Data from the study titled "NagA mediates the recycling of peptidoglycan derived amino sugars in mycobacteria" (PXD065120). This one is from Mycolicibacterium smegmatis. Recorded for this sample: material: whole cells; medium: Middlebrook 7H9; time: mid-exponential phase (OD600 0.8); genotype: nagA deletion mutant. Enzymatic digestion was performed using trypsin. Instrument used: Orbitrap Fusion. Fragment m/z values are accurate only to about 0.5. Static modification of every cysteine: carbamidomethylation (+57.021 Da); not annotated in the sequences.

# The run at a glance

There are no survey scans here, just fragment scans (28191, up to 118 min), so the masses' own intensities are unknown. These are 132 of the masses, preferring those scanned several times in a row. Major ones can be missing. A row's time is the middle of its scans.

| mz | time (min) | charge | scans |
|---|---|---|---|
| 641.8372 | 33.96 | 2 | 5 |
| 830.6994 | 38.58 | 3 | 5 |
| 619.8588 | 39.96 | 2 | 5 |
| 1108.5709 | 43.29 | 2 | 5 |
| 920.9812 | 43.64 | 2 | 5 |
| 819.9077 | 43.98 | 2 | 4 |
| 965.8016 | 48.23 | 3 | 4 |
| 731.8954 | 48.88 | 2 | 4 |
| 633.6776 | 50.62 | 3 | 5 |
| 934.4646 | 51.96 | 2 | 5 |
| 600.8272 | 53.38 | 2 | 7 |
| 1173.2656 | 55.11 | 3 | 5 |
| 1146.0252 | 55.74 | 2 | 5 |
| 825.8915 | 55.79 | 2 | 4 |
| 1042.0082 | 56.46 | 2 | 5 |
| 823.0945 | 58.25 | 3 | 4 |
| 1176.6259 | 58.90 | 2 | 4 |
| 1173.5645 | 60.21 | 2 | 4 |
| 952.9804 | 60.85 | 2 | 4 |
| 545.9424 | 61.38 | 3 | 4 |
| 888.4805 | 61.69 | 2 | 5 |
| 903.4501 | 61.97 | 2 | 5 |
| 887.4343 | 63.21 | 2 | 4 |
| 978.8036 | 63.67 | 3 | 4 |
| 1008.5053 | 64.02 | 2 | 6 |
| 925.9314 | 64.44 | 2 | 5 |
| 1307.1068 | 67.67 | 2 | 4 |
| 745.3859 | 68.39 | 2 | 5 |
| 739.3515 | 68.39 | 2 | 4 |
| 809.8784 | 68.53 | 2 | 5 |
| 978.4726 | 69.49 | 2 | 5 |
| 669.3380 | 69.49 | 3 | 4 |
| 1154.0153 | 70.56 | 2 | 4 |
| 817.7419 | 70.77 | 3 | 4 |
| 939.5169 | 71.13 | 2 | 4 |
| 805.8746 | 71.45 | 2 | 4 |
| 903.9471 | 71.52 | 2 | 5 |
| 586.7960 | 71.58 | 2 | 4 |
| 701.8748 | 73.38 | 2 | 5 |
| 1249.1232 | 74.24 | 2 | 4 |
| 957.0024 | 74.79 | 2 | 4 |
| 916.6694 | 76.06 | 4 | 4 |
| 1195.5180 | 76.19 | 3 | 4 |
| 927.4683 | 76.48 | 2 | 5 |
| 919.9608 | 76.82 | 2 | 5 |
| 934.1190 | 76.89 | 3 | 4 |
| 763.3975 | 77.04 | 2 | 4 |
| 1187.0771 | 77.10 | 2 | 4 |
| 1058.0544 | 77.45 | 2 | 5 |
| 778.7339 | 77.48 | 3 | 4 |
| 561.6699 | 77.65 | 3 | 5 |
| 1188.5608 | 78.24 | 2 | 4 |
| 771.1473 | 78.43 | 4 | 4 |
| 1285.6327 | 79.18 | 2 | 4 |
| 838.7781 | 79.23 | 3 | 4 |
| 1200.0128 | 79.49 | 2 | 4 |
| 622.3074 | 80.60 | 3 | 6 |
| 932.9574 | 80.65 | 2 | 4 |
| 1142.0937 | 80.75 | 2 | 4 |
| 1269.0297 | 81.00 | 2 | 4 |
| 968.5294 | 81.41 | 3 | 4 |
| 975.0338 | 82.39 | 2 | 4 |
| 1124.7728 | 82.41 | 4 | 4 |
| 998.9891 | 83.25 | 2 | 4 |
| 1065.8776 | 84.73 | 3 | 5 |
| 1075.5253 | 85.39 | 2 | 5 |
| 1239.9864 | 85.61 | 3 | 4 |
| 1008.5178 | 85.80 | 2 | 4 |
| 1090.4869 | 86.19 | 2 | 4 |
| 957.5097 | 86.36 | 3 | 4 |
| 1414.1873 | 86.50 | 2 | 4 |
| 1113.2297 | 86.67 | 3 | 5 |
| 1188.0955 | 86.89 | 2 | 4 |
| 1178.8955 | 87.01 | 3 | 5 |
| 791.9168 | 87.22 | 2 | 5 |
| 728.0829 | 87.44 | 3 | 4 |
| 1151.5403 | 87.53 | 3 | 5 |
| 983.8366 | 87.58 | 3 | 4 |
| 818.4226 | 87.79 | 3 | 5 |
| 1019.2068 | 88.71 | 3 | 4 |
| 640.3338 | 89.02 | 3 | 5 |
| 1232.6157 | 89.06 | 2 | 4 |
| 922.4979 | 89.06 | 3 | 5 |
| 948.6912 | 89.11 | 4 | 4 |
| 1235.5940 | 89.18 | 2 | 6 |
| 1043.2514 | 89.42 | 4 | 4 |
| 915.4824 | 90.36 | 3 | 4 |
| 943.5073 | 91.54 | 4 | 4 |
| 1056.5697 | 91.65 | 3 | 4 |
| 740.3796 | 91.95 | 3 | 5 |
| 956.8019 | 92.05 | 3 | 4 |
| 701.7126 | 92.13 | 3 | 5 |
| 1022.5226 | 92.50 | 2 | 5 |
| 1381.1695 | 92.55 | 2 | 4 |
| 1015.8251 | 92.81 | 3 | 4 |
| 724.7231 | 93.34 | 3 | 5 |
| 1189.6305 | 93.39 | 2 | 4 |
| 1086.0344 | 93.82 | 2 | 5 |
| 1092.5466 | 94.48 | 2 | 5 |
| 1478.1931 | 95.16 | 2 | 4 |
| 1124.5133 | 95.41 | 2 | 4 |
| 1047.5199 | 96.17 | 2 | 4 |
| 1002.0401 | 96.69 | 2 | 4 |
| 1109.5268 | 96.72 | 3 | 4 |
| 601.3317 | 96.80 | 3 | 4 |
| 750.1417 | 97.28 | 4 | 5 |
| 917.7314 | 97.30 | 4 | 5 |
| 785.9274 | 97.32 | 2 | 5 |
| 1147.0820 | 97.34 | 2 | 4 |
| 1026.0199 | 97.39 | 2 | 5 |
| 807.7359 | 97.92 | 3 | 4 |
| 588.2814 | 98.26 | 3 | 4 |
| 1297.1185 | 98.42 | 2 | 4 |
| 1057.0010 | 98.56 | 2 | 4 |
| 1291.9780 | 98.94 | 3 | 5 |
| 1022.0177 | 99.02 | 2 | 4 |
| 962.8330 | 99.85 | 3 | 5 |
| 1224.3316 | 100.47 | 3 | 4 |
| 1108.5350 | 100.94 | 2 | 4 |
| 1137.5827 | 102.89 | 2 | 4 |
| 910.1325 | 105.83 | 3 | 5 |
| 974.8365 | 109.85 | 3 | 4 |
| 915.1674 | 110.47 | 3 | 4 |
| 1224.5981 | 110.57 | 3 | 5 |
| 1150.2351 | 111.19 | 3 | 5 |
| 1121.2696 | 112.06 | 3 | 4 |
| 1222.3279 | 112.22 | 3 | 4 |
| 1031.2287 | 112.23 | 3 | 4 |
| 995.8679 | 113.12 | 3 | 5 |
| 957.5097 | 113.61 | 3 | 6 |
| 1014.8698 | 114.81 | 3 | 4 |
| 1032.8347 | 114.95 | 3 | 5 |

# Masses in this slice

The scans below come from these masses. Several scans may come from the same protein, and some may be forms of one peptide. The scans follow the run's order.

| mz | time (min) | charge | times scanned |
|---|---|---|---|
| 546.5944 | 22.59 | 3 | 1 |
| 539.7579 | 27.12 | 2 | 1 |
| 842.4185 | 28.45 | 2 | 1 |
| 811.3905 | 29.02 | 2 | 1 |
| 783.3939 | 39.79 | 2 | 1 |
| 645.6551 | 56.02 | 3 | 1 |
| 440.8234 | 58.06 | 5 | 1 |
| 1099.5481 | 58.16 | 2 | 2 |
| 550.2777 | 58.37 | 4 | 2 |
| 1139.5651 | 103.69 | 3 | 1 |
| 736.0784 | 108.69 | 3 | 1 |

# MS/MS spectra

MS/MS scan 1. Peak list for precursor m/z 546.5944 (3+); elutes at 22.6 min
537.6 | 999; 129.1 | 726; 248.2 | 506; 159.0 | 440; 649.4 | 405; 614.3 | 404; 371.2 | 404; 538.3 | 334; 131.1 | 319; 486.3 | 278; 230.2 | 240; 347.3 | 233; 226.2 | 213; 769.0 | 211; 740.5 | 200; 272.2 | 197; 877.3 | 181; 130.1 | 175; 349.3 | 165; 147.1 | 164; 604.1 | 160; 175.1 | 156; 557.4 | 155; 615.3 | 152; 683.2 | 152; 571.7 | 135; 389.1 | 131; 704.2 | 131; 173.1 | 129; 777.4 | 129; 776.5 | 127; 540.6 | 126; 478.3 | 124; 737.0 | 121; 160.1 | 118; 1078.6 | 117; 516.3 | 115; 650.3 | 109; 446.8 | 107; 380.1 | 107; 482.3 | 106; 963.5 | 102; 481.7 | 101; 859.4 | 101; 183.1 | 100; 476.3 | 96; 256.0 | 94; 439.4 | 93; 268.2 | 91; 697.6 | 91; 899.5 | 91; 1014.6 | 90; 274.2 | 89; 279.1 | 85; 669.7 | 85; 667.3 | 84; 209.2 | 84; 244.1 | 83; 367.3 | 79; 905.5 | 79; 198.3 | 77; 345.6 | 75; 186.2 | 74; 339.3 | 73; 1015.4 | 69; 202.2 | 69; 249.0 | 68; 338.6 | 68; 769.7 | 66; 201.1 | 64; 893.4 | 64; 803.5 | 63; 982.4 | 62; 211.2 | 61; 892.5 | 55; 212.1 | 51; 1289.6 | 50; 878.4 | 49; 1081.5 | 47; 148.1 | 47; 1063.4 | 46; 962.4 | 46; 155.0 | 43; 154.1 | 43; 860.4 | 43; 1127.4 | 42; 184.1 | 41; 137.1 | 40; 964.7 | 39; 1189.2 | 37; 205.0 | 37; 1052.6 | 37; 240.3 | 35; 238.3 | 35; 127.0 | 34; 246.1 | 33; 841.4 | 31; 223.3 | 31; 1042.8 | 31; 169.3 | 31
Shortlist:
  TGDGTKDSDM[Oxidation]GPLVTK, probability 99%
From: methylmalonate-semialdehyde dehydrogenase (CoA acylating) (MSMEI_2387, I7FBH2)
Explained peaks: y1-18 at 129.1 | y2 at 248.2 | b2 at 159.0 | y6 at 614.3 | a2 at 131.1 | y3 at 347.3 | y15^2+ at 769.0 | y14^2+ at 740.5 | b9 at 877.3 | y1 at 147.1 | y11^2+ at 604.1 | y5 at 557.4 | y6 iso1 at 615.3 | y13^2+ at 683.2 | y10 at 1078.6 | y9^2+ at 482.3 | y9 at 963.5 | y8-17 or b9-18 at 859.4 | b3-18 at 256.0 | b9^2+ at 439.4 | b3 at 274.2 | y5^2+ at 279.1 | y12-18 at 1289.6 | b9 iso1 at 878.4 | b11 at 1081.5 | b11-18 at 1063.4 | y9 iso1 at 964.7 | a3 at 246.1

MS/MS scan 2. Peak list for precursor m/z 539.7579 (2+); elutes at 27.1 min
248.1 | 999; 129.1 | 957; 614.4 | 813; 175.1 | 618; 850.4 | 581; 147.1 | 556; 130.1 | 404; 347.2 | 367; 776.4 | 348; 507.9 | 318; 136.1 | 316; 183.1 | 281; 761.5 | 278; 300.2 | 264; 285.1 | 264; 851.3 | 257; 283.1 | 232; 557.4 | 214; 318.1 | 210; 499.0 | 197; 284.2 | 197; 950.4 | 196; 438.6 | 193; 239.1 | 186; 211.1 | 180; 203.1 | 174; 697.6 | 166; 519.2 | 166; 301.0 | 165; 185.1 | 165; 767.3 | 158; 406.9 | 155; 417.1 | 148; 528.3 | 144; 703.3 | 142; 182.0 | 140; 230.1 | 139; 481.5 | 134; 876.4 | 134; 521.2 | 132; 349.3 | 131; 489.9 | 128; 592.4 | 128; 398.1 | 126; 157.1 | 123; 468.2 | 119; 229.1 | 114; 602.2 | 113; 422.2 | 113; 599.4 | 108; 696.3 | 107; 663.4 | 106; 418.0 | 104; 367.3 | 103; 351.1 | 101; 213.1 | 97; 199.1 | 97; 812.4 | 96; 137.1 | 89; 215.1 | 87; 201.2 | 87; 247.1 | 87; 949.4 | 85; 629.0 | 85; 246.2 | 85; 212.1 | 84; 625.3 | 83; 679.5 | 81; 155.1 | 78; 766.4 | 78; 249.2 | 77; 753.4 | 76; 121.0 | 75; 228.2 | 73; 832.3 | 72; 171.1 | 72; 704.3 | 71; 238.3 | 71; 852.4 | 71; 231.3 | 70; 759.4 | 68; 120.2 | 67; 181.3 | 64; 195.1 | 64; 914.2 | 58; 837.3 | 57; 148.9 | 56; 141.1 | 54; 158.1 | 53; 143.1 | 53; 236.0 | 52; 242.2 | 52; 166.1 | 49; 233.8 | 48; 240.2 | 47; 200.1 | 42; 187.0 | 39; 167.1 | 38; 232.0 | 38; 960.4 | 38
Against scan 1, the neutral mass is about 559.26 Da lighter. The peaks in common include scan 1's y1, y2, y3, y5 and y6. Shifted by that mass: that scan's b9 to 318.1 (b3 here).
Shortlist:
  DSDM[Oxidation]GPLVTK, probability 99%
From: methylmalonate-semialdehyde dehydrogenase (CoA acylating) (MSMEI_2387, I7FBH2)
Explained peaks: y2 at 248.1 | y1-18 at 129.1 | y6 at 614.4 | a2 at 175.1 | y1 at 147.1 | y3 at 347.2 | y7 at 761.5 | b3-18 at 300.2 | y5 at 557.4 | b3 at 318.1 | b2 at 203.1 | b2-18 at 185.1 | y2-18 at 230.1 | y8 at 876.4

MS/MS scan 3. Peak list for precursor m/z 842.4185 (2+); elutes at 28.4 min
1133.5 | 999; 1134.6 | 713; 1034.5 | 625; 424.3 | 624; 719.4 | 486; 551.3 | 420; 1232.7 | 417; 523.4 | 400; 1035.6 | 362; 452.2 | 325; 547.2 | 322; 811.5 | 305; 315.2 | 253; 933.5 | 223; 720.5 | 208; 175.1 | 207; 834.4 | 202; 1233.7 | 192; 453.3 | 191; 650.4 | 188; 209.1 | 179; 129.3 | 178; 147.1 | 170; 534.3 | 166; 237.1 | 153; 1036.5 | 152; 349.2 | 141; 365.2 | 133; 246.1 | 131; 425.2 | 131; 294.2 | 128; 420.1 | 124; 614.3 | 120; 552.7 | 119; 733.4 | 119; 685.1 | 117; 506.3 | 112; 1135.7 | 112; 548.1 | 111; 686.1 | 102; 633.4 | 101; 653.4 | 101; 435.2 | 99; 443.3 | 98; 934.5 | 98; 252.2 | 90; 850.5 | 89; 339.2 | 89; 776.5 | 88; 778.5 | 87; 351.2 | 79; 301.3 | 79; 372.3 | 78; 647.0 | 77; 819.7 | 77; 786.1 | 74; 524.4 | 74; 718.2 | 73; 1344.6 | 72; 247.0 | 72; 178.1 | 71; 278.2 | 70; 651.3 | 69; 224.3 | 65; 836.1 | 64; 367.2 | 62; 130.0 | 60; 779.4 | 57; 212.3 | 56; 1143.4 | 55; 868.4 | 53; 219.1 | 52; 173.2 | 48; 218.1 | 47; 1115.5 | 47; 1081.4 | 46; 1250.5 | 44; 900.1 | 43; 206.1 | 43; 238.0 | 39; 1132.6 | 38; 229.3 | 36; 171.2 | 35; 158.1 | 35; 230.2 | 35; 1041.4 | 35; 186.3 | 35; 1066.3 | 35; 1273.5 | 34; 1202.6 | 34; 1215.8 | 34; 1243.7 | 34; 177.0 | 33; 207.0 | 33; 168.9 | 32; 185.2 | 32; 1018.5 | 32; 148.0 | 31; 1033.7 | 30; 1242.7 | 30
Shortlist:
  LSNHVVTVDGDTAEAR, probability 99%
From: SnoaL-like domain-containing protein (MSMEI_6412, I7FV73)
Explained peaks: y11 at 1133.5 | y11 iso1 at 1134.6 | y10 at 1034.5 | a4 at 424.3 | y7 at 719.4 | b5 at 551.3 | y12 at 1232.7 | a5 at 523.4 | y10 iso1 at 1035.6 | b4 at 452.2 | y5 at 547.2 | b3 at 315.2 | y9 at 933.5 | y7 iso1 at 720.5 | y1 at 175.1 | y8 at 834.4 | y12 iso1 at 1233.7 | b6 at 650.4 | b5-17 at 534.3 | y2 at 246.1 | b7-18 at 733.4 | y5 iso1 at 548.1 | b6-17 at 633.4 | b4-17 at 435.2 | y9 iso1 at 934.5 | b8 at 850.5 | y15^2+ at 786.1 | b6 iso1 at 651.3 | a2 at 173.2 | y11-18 at 1115.5 | y2-17 at 229.3 | y1-17 at 158.1

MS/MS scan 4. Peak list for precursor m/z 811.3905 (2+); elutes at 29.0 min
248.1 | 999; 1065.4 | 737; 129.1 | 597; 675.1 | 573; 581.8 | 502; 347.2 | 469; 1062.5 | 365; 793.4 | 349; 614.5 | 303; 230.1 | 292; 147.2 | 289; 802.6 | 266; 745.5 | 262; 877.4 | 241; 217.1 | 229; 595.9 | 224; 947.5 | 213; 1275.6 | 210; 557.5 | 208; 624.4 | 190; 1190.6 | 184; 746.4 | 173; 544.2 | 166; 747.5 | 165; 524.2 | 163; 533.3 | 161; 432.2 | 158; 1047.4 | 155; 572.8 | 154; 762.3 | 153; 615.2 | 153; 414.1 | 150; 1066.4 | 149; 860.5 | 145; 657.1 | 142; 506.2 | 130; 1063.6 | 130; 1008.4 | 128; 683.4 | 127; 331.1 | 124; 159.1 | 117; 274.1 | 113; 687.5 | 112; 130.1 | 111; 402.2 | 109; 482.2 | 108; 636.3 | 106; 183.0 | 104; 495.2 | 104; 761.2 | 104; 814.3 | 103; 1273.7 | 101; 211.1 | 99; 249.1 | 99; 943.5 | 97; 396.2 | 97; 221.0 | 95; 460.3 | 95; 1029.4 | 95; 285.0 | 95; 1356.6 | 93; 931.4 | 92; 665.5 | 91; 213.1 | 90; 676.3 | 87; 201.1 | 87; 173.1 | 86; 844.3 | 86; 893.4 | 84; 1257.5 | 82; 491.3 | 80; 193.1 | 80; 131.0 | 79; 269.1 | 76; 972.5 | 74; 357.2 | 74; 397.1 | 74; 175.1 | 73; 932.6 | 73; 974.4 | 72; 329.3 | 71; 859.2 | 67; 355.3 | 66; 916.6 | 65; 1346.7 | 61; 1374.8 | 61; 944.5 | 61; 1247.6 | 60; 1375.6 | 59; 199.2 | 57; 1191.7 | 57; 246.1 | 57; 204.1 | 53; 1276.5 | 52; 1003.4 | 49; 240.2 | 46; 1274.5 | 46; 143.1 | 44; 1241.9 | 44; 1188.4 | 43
Against scan 1, the neutral mass is about 15.99 Da lighter. Recurring here: scan 1's b2, b3, b9, y1, y2, y3, y5 and y6. Shifted by that mass, divided by the ion's charge: scan 1's b11 to 1065.4, y9 to 947.5, y10 to 1062.5, y11^2+ to 595.9.
Shortlist:
  TGDGTKDSDMGPLVTK, probability 99%
From: methylmalonate-semialdehyde dehydrogenase (CoA acylating) (MSMEI_2387, I7FBH2)
Explained peaks: y2 at 248.1 | b11 at 1065.4 | y1-18 at 129.1 | y13^2+ or b7 at 675.1 | b12^2+ at 581.8 | y3 at 347.2 | y10 at 1062.5 | y6 at 614.5 | y2-18 at 230.1 | y1 at 147.2 | parent-18^2+ at 802.6 | y7 at 745.5 | b9 at 877.4 | y11^2+ at 595.9 | y9 at 947.5 | b13 at 1275.6 | y5 at 557.5 | y11 at 1190.6 | b5 at 432.2 | b11-18 at 1047.4 | b8 at 762.3 | b5-18 at 414.1 | b11 iso1 at 1066.4 | y8 at 860.5 | y10 iso1 at 1063.6 | b10 at 1008.4 | b4 at 331.1 | b2 at 159.1 | b3 at 274.1 | y12-18 at 1273.7 | y4 at 460.3 | b14-18 at 1356.6 | b13-18 at 1257.5 | y3-18 at 329.3 | b9-18 at 859.2 | a14 at 1346.7 | b14 at 1374.8 | a13 at 1247.6 | b14 iso1 at 1375.6 | y11 iso1 at 1191.7 | a3 at 246.1 | b13 iso1 at 1276.5

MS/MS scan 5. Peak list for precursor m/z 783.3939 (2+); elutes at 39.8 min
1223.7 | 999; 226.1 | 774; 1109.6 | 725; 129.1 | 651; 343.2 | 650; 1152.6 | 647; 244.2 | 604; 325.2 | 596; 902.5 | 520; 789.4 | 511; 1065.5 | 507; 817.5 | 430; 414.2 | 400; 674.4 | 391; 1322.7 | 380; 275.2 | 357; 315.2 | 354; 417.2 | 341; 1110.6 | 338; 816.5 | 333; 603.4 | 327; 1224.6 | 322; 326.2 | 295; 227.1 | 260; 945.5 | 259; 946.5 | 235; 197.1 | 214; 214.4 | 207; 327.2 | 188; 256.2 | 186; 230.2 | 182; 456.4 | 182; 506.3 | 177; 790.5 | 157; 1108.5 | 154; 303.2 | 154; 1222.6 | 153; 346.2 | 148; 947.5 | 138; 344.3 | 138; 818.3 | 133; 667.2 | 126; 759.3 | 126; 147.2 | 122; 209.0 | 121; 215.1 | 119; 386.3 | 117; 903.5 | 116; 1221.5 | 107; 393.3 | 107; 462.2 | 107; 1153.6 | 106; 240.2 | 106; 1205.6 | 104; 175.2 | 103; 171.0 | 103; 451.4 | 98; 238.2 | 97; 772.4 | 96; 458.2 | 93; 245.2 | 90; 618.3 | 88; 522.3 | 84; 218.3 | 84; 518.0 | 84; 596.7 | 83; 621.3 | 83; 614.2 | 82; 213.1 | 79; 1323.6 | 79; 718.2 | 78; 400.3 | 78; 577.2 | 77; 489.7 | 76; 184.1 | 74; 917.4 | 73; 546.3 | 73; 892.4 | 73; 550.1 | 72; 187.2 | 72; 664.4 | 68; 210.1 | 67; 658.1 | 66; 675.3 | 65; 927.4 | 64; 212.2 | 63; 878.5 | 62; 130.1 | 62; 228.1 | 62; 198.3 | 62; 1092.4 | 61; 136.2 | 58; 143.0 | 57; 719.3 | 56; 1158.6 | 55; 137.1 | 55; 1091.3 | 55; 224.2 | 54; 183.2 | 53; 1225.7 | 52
Shortlist:
  DKVASYIDAGEAAGAK, probability 99%
From: methylmalonate-semialdehyde dehydrogenase (CoA acylating) (MSMEI_2387, I7FBH2)
Explained peaks: y13 at 1223.7 | b2-18 at 226.1 | y1-18 at 129.1 | b3 at 343.2 | y12 at 1152.6 | b2 at 244.2 | b3-18 at 325.2 | y10 at 902.5 | y9 at 789.4 | y11 at 1065.5 | b4 at 414.2 | y8 at 674.4 | y14 at 1322.7 | y3 at 275.2 | a3 at 315.2 | y5 at 417.2 | y7 at 603.4 | y13 iso1 at 1224.6 | b9-18 at 945.5 | y9 iso1 at 790.5 | y4 at 346.2 | y1 at 147.2 | a4 at 386.3 | y10 iso1 at 903.5 | y12 iso1 at 1153.6 | y13-18 at 1205.6 | y9-17 at 772.4 | y14 iso1 at 1323.6 | y5-17 at 400.3 | y6 at 546.3 | b8 at 892.4 | b6 at 664.4 | y8 iso1 at 675.3 | immonium Y at 136.2

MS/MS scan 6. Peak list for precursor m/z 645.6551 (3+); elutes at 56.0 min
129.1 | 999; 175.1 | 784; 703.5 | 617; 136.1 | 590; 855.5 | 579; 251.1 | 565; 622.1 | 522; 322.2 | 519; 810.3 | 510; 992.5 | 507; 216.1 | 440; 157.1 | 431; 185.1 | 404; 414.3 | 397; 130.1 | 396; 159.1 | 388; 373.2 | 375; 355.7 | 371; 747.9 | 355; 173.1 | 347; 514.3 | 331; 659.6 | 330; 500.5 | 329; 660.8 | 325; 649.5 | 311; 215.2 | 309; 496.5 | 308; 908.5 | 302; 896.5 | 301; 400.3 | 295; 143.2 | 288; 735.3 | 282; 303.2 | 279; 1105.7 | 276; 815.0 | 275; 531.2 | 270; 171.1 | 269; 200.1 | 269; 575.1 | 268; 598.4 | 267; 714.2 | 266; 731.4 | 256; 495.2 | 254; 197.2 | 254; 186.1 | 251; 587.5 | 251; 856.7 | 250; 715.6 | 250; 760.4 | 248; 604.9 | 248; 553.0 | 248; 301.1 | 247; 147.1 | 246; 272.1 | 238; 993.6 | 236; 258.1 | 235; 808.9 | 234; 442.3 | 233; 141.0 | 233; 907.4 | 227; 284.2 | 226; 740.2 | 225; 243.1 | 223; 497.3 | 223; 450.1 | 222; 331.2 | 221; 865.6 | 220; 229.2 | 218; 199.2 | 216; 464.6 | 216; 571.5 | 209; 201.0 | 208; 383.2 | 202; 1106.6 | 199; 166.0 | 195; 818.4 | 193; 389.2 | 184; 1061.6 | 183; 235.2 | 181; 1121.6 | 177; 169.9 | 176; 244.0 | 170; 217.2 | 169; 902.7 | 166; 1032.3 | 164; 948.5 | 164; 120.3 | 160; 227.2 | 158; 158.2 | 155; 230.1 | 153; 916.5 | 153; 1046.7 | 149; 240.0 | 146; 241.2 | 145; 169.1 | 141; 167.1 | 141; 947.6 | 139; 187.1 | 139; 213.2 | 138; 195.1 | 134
Shortlist:
  AGSTNVYHLHGSLFEFR, probability 99%
From: NAD-dependent protein deacylase Sir2 (sir2, A0R2N3)
Explained peaks: b2 at 129.1 | y1 at 175.1 | y11^2+ at 703.5 | immonium Y at 136.1 | y7 at 855.5 | y10^2+ at 622.1 | y2 at 322.2 | y13^2+ at 810.3 | y8 at 992.5 | b3 at 216.1 | y1-18 at 157.1 | y9 at 1105.7 | y4 at 598.4 | y7 iso1 at 856.7 | y8 iso1 at 993.6 | y9 iso1 at 1106.6

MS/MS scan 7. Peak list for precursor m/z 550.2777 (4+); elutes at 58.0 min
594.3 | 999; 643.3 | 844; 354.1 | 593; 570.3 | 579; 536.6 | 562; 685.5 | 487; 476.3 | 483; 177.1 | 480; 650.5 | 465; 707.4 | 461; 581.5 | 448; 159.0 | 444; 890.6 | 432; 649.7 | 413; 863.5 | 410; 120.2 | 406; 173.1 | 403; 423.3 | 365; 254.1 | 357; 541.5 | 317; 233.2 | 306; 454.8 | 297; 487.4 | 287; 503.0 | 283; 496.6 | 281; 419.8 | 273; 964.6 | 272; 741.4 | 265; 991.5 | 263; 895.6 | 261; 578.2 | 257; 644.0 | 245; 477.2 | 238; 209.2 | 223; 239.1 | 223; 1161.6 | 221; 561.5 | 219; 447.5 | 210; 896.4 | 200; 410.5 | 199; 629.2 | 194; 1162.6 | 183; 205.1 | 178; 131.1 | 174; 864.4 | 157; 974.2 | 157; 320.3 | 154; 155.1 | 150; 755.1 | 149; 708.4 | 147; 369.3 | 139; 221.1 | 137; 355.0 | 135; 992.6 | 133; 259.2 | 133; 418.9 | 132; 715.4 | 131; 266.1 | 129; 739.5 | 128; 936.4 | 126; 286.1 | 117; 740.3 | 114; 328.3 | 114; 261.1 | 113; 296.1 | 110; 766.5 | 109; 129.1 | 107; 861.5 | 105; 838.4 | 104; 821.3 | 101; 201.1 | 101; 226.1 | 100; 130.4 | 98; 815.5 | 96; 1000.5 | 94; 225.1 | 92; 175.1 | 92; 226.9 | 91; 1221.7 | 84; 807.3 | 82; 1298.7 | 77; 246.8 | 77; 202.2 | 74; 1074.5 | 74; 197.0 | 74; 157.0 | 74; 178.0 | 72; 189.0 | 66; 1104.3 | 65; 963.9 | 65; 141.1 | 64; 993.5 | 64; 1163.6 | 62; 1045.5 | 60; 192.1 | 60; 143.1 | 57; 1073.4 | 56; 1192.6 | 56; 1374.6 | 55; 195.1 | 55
Shortlist:
  ASLFGDTHAHGIQGVHFFTR, probability 99%
From: methylmalonate-semialdehyde dehydrogenase (CoA acylating) (MSMEI_2387, I7FBH2)
Explained peaks: y16^3+ at 594.3 | y17^3+ at 643.3 | y5^2+ at 354.1 | y4 at 570.3 | y14^3+ at 536.6 | y12^2+ at 685.5 | b5 at 476.3 | y5 at 707.4 | y10^2+ at 581.5 | b2 at 159.0 | y16^2+ at 890.6 | y11^2+ at 649.7 | y7 at 863.5 | immonium F at 120.2 | y3 at 423.3 | y8 at 991.5 | y10 at 1161.6 | y10 iso1 at 1162.6 | a2 at 131.1 | y7 iso1 at 864.4 | y5 iso1 at 708.4 | y8 iso1 at 992.6 | y2-17 at 259.2 | y1 at 175.1 | y11 at 1298.7 | y17^2+ at 963.9 | b2-18 at 141.1 | b14-18 at 1374.6

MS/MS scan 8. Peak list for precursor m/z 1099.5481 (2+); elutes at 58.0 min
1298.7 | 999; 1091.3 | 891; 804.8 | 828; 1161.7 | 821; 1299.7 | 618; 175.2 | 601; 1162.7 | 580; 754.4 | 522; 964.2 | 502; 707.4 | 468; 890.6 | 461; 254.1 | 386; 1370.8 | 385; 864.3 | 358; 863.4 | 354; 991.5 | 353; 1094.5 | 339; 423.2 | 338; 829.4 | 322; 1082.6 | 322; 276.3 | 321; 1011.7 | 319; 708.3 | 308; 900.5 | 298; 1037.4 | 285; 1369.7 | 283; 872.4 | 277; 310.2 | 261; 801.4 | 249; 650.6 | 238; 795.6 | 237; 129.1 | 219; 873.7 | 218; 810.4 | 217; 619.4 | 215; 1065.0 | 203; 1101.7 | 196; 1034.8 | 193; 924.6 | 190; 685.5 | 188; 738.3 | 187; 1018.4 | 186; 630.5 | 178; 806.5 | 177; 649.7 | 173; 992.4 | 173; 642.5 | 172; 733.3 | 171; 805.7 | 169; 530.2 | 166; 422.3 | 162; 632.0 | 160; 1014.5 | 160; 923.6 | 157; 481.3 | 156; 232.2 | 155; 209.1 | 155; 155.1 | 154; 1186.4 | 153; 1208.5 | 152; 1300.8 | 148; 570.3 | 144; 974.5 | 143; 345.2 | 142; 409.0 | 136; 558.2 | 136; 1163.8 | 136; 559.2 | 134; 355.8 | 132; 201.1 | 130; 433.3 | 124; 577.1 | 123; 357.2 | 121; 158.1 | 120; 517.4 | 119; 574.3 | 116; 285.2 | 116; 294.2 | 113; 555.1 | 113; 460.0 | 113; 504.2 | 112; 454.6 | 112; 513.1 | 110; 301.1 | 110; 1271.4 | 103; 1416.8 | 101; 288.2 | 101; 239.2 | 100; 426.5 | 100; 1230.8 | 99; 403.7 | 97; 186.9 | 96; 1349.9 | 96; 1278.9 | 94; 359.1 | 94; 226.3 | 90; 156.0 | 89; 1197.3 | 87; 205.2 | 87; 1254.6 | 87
Same neutral mass as scan 7, in a different charge state and at about the same time. Recurring here: that scan's y5, y7, y8, y10, y11, y12^2+, y16^2+ and y17^2+.
Shortlist:
  ASLFGDTHAHGIQGVHFFTR, probability 99%
From: methylmalonate-semialdehyde dehydrogenase (CoA acylating) (MSMEI_2387, I7FBH2)
Explained peaks: y11 at 1298.7 | y14^2+ at 804.8 | y10 at 1161.7 | y11 iso1 at 1299.7 | y1 at 175.2 | y10 iso1 at 1162.7 | y13^2+ at 754.4 | y17^2+ at 964.2 | y5 at 707.4 | y16^2+ at 890.6 | b3-18 at 254.1 | y7 at 863.4 | y8 at 991.5 | b11 at 1094.5 | y3 at 423.2 | b8 at 829.4 | y2 at 276.3 | b9 at 900.5 | b10 at 1037.4 | y12 at 1369.7 | a9 at 872.4 | a8 at 801.4 | y12^2+ at 685.5 | y6 at 806.5 | y8 iso1 at 992.4 | y4 at 570.3 | y8-17 at 974.5 | y1-17 at 158.1

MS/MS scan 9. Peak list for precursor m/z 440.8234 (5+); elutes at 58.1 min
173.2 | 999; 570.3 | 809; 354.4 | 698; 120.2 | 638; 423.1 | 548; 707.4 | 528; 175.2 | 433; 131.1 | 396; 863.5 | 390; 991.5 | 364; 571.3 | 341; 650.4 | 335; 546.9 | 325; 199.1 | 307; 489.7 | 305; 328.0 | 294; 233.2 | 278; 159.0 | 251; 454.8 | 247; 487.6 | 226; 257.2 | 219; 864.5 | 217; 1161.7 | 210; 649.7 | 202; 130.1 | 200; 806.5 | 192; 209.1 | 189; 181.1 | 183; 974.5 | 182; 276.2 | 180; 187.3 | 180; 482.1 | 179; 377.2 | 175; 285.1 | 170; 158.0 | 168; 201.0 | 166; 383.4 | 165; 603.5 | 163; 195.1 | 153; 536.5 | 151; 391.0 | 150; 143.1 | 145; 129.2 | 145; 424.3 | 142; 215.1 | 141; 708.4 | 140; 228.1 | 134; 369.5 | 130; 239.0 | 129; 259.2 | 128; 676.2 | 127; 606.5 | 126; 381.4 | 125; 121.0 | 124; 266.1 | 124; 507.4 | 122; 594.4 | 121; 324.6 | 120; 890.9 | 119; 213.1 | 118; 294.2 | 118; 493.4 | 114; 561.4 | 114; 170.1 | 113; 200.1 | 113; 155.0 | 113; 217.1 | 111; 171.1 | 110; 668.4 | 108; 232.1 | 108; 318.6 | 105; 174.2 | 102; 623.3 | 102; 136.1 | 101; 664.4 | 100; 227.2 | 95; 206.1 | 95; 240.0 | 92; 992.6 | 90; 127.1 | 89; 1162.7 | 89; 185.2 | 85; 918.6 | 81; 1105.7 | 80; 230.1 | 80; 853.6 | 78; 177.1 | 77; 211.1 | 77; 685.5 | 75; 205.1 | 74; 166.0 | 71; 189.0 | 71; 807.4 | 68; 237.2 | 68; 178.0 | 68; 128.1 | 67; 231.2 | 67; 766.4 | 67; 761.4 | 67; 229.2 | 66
Shortlist:
  ASLFGDTHAHGIQGVHFFTR selected as M+2, probability 98%
From: methylmalonate-semialdehyde dehydrogenase (CoA acylating) (MSMEI_2387, I7FBH2)
Explained peaks: y4 at 570.3 | y5^2+ at 354.4 | immonium F at 120.2 | y3 at 423.1 | y5 at 707.4 | y1 at 175.2 | a2 at 131.1 | y7 at 863.5 | y8 at 991.5 | y4 iso1 at 571.3 | b2 at 159.0 | y7 iso1 at 864.5 | y10 at 1161.7 | y6 at 806.5 | y8-17 at 974.5 | y2 at 276.2 | y3 iso1 at 424.3 | y5 iso1 at 708.4 | y2-17 at 259.2 | b13^2+ at 668.4 | a7 at 664.4 | y8 iso1 at 992.6 | y10 iso1 at 1162.7 | y12^2+ at 685.5 | y6 iso1 at 807.4

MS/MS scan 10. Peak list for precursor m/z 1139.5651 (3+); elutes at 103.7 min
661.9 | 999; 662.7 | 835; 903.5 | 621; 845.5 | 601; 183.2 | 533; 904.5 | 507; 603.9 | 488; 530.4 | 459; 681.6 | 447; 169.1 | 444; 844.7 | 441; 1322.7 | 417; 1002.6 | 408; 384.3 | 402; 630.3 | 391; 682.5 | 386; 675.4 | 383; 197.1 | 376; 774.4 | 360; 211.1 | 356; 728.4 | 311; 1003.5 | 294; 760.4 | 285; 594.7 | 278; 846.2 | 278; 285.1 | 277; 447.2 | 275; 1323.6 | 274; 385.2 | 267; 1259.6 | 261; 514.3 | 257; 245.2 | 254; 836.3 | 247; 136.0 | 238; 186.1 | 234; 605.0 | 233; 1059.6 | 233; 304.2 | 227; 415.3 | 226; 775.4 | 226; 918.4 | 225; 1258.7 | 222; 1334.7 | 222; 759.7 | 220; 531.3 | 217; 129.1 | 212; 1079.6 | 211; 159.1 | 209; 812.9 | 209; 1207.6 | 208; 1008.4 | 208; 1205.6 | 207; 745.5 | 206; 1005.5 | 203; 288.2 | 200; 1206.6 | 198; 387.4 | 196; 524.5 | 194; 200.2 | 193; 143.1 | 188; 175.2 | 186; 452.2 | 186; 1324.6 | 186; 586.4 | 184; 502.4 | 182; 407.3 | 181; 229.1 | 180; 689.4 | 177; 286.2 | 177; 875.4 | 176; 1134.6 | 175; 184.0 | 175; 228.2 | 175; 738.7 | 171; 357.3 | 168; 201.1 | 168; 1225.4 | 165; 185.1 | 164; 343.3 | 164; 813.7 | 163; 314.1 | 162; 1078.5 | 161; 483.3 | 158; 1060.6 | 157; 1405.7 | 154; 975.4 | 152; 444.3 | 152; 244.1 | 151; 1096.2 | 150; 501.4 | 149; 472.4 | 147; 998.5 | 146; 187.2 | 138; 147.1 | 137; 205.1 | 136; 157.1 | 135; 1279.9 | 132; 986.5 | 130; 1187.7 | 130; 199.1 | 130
Shortlist:
  RFQNEVEVGM[Oxidation]VGINVPIPVPM[Oxidation]AYYSFGGWK, probability 99%
From: methylmalonate-semialdehyde dehydrogenase (CoA acylating) (MSMEI_2387, I7FBH2)
Explained peaks: y11^2+ at 661.9 | b7 at 903.5 | b10^2+ at 603.9 | b9^2+ at 530.4 | y6 at 681.6 | b15^2+ or y7 at 844.7 | y11 at 1322.7 | b8 at 1002.6 | b5 at 675.4 | b6 at 774.4 | b8 iso1 at 1003.5 | y4 at 447.2 | y11 iso1 at 1323.6 | immonium Y at 136.0 | b9 at 1059.6 | b2 at 304.2 | b3-17 at 415.3 | b6 iso1 at 775.4 | a12 at 1334.7 | a1 or y1-18 at 129.1 | immonium W at 159.1 | y10-18 at 1207.6 | b13^2+ at 738.7 | y9 at 1078.5 | y1 at 147.1

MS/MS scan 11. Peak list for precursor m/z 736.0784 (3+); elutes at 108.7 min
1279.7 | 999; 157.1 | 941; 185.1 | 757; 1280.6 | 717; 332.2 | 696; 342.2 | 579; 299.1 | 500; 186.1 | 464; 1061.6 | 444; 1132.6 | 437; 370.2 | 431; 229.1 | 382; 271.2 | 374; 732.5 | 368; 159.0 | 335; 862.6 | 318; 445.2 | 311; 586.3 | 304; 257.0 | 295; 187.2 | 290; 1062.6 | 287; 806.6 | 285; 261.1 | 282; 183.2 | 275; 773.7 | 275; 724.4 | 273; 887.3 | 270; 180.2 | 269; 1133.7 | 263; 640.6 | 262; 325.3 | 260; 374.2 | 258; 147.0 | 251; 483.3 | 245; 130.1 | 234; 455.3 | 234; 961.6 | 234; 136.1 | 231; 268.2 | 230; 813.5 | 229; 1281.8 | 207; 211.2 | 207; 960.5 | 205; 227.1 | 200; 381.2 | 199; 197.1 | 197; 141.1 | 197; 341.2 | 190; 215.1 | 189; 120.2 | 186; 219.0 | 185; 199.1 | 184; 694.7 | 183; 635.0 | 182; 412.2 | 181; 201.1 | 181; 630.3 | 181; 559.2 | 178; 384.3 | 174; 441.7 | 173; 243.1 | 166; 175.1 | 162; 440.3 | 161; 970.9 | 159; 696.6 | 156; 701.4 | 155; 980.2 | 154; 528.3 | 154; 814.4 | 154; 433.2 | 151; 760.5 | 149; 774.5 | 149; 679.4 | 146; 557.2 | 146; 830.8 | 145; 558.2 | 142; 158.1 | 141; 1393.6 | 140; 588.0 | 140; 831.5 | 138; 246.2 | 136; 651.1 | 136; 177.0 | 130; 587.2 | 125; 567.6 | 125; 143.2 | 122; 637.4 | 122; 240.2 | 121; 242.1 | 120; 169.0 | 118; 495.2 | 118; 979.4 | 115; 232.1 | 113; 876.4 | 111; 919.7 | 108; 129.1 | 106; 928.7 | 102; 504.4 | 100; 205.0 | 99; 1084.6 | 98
Shortlist:
  LAGGALLM[Oxidation]AIFATFARPGWVK, probability 99%
From: Integral membrane protein (MSMEI_1494, I7FYD3)
Explained peaks: y11 at 1279.7 | a2 at 157.1 | b2 at 185.1 | y11 iso1 at 1280.6 | a5 at 342.2 | b4 at 299.1 | y9 at 1061.6 | y10 at 1132.6 | b5 at 370.2 | a4 at 271.2 | y13^2+ at 732.5 | immonium W at 159.0 | y15^2+ at 862.6 | y5 at 586.3 | y9 iso1 at 1062.6 | y10 iso1 at 1133.7 | y11^2+ at 640.6 | y1 at 147.0 | b6 at 483.3 | y1-17 at 130.1 | a6 or b10-18^2+ at 455.3 | y7 at 813.5 | y8 at 960.5 | y2 at 246.2 | y5 iso1 at 587.2 | b3 at 242.1 | y1-18 at 129.1

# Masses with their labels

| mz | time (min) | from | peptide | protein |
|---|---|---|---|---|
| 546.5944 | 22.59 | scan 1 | TGDGTKDSDM[Oxidation]GPLVTK | methylmalonate-semialdehyde dehydrogenase (CoA acylating) (I7FBH2) |
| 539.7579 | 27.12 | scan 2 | DSDM[Oxidation]GPLVTK | methylmalonate-semialdehyde dehydrogenase (CoA acylating) (I7FBH2) |
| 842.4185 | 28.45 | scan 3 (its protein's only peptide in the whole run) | LSNHVVTVDGDTAEAR | SnoaL-like domain-containing protein (I7FV73) (rests on one peptide) |
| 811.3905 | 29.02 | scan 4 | TGDGTKDSDMGPLVTK | methylmalonate-semialdehyde dehydrogenase (CoA acylating) (I7FBH2) |
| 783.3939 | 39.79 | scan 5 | DKVASYIDAGEAAGAK | methylmalonate-semialdehyde dehydrogenase (CoA acylating) (I7FBH2) |
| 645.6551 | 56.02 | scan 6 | AGSTNVYHLHGSLFEFR | sir2 |
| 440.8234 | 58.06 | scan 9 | ASLFGDTHAHGIQGVHFFTR selected as M+2 | methylmalonate-semialdehyde dehydrogenase (CoA acylating) (I7FBH2) |
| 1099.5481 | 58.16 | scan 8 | ASLFGDTHAHGIQGVHFFTR | methylmalonate-semialdehyde dehydrogenase (CoA acylating) (I7FBH2) |
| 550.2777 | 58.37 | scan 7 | ASLFGDTHAHGIQGVHFFTR | methylmalonate-semialdehyde dehydrogenase (CoA acylating) (I7FBH2) |
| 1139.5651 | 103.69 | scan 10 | RFQNEVEVGM[Oxidation]VGINVPIPVPM[Oxidation]AYYSFGGWK | methylmalonate-semialdehyde dehydrogenase (CoA acylating) (I7FBH2) |
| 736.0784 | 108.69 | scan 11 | LAGGALLM[Oxidation]AIFATFARPGWVK | Integral membrane protein (I7FYD3) |

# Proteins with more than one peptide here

- Scans 1, 2, 4, 5, 7, 8, 9 and 10: 5 peptides of methylmalonate-semialdehyde dehydrogenase (CoA acylating) (MSMEI_2387, I7FBH2). These scans cover residues 311-326, 330-345 and 424-473 of its 497 residues.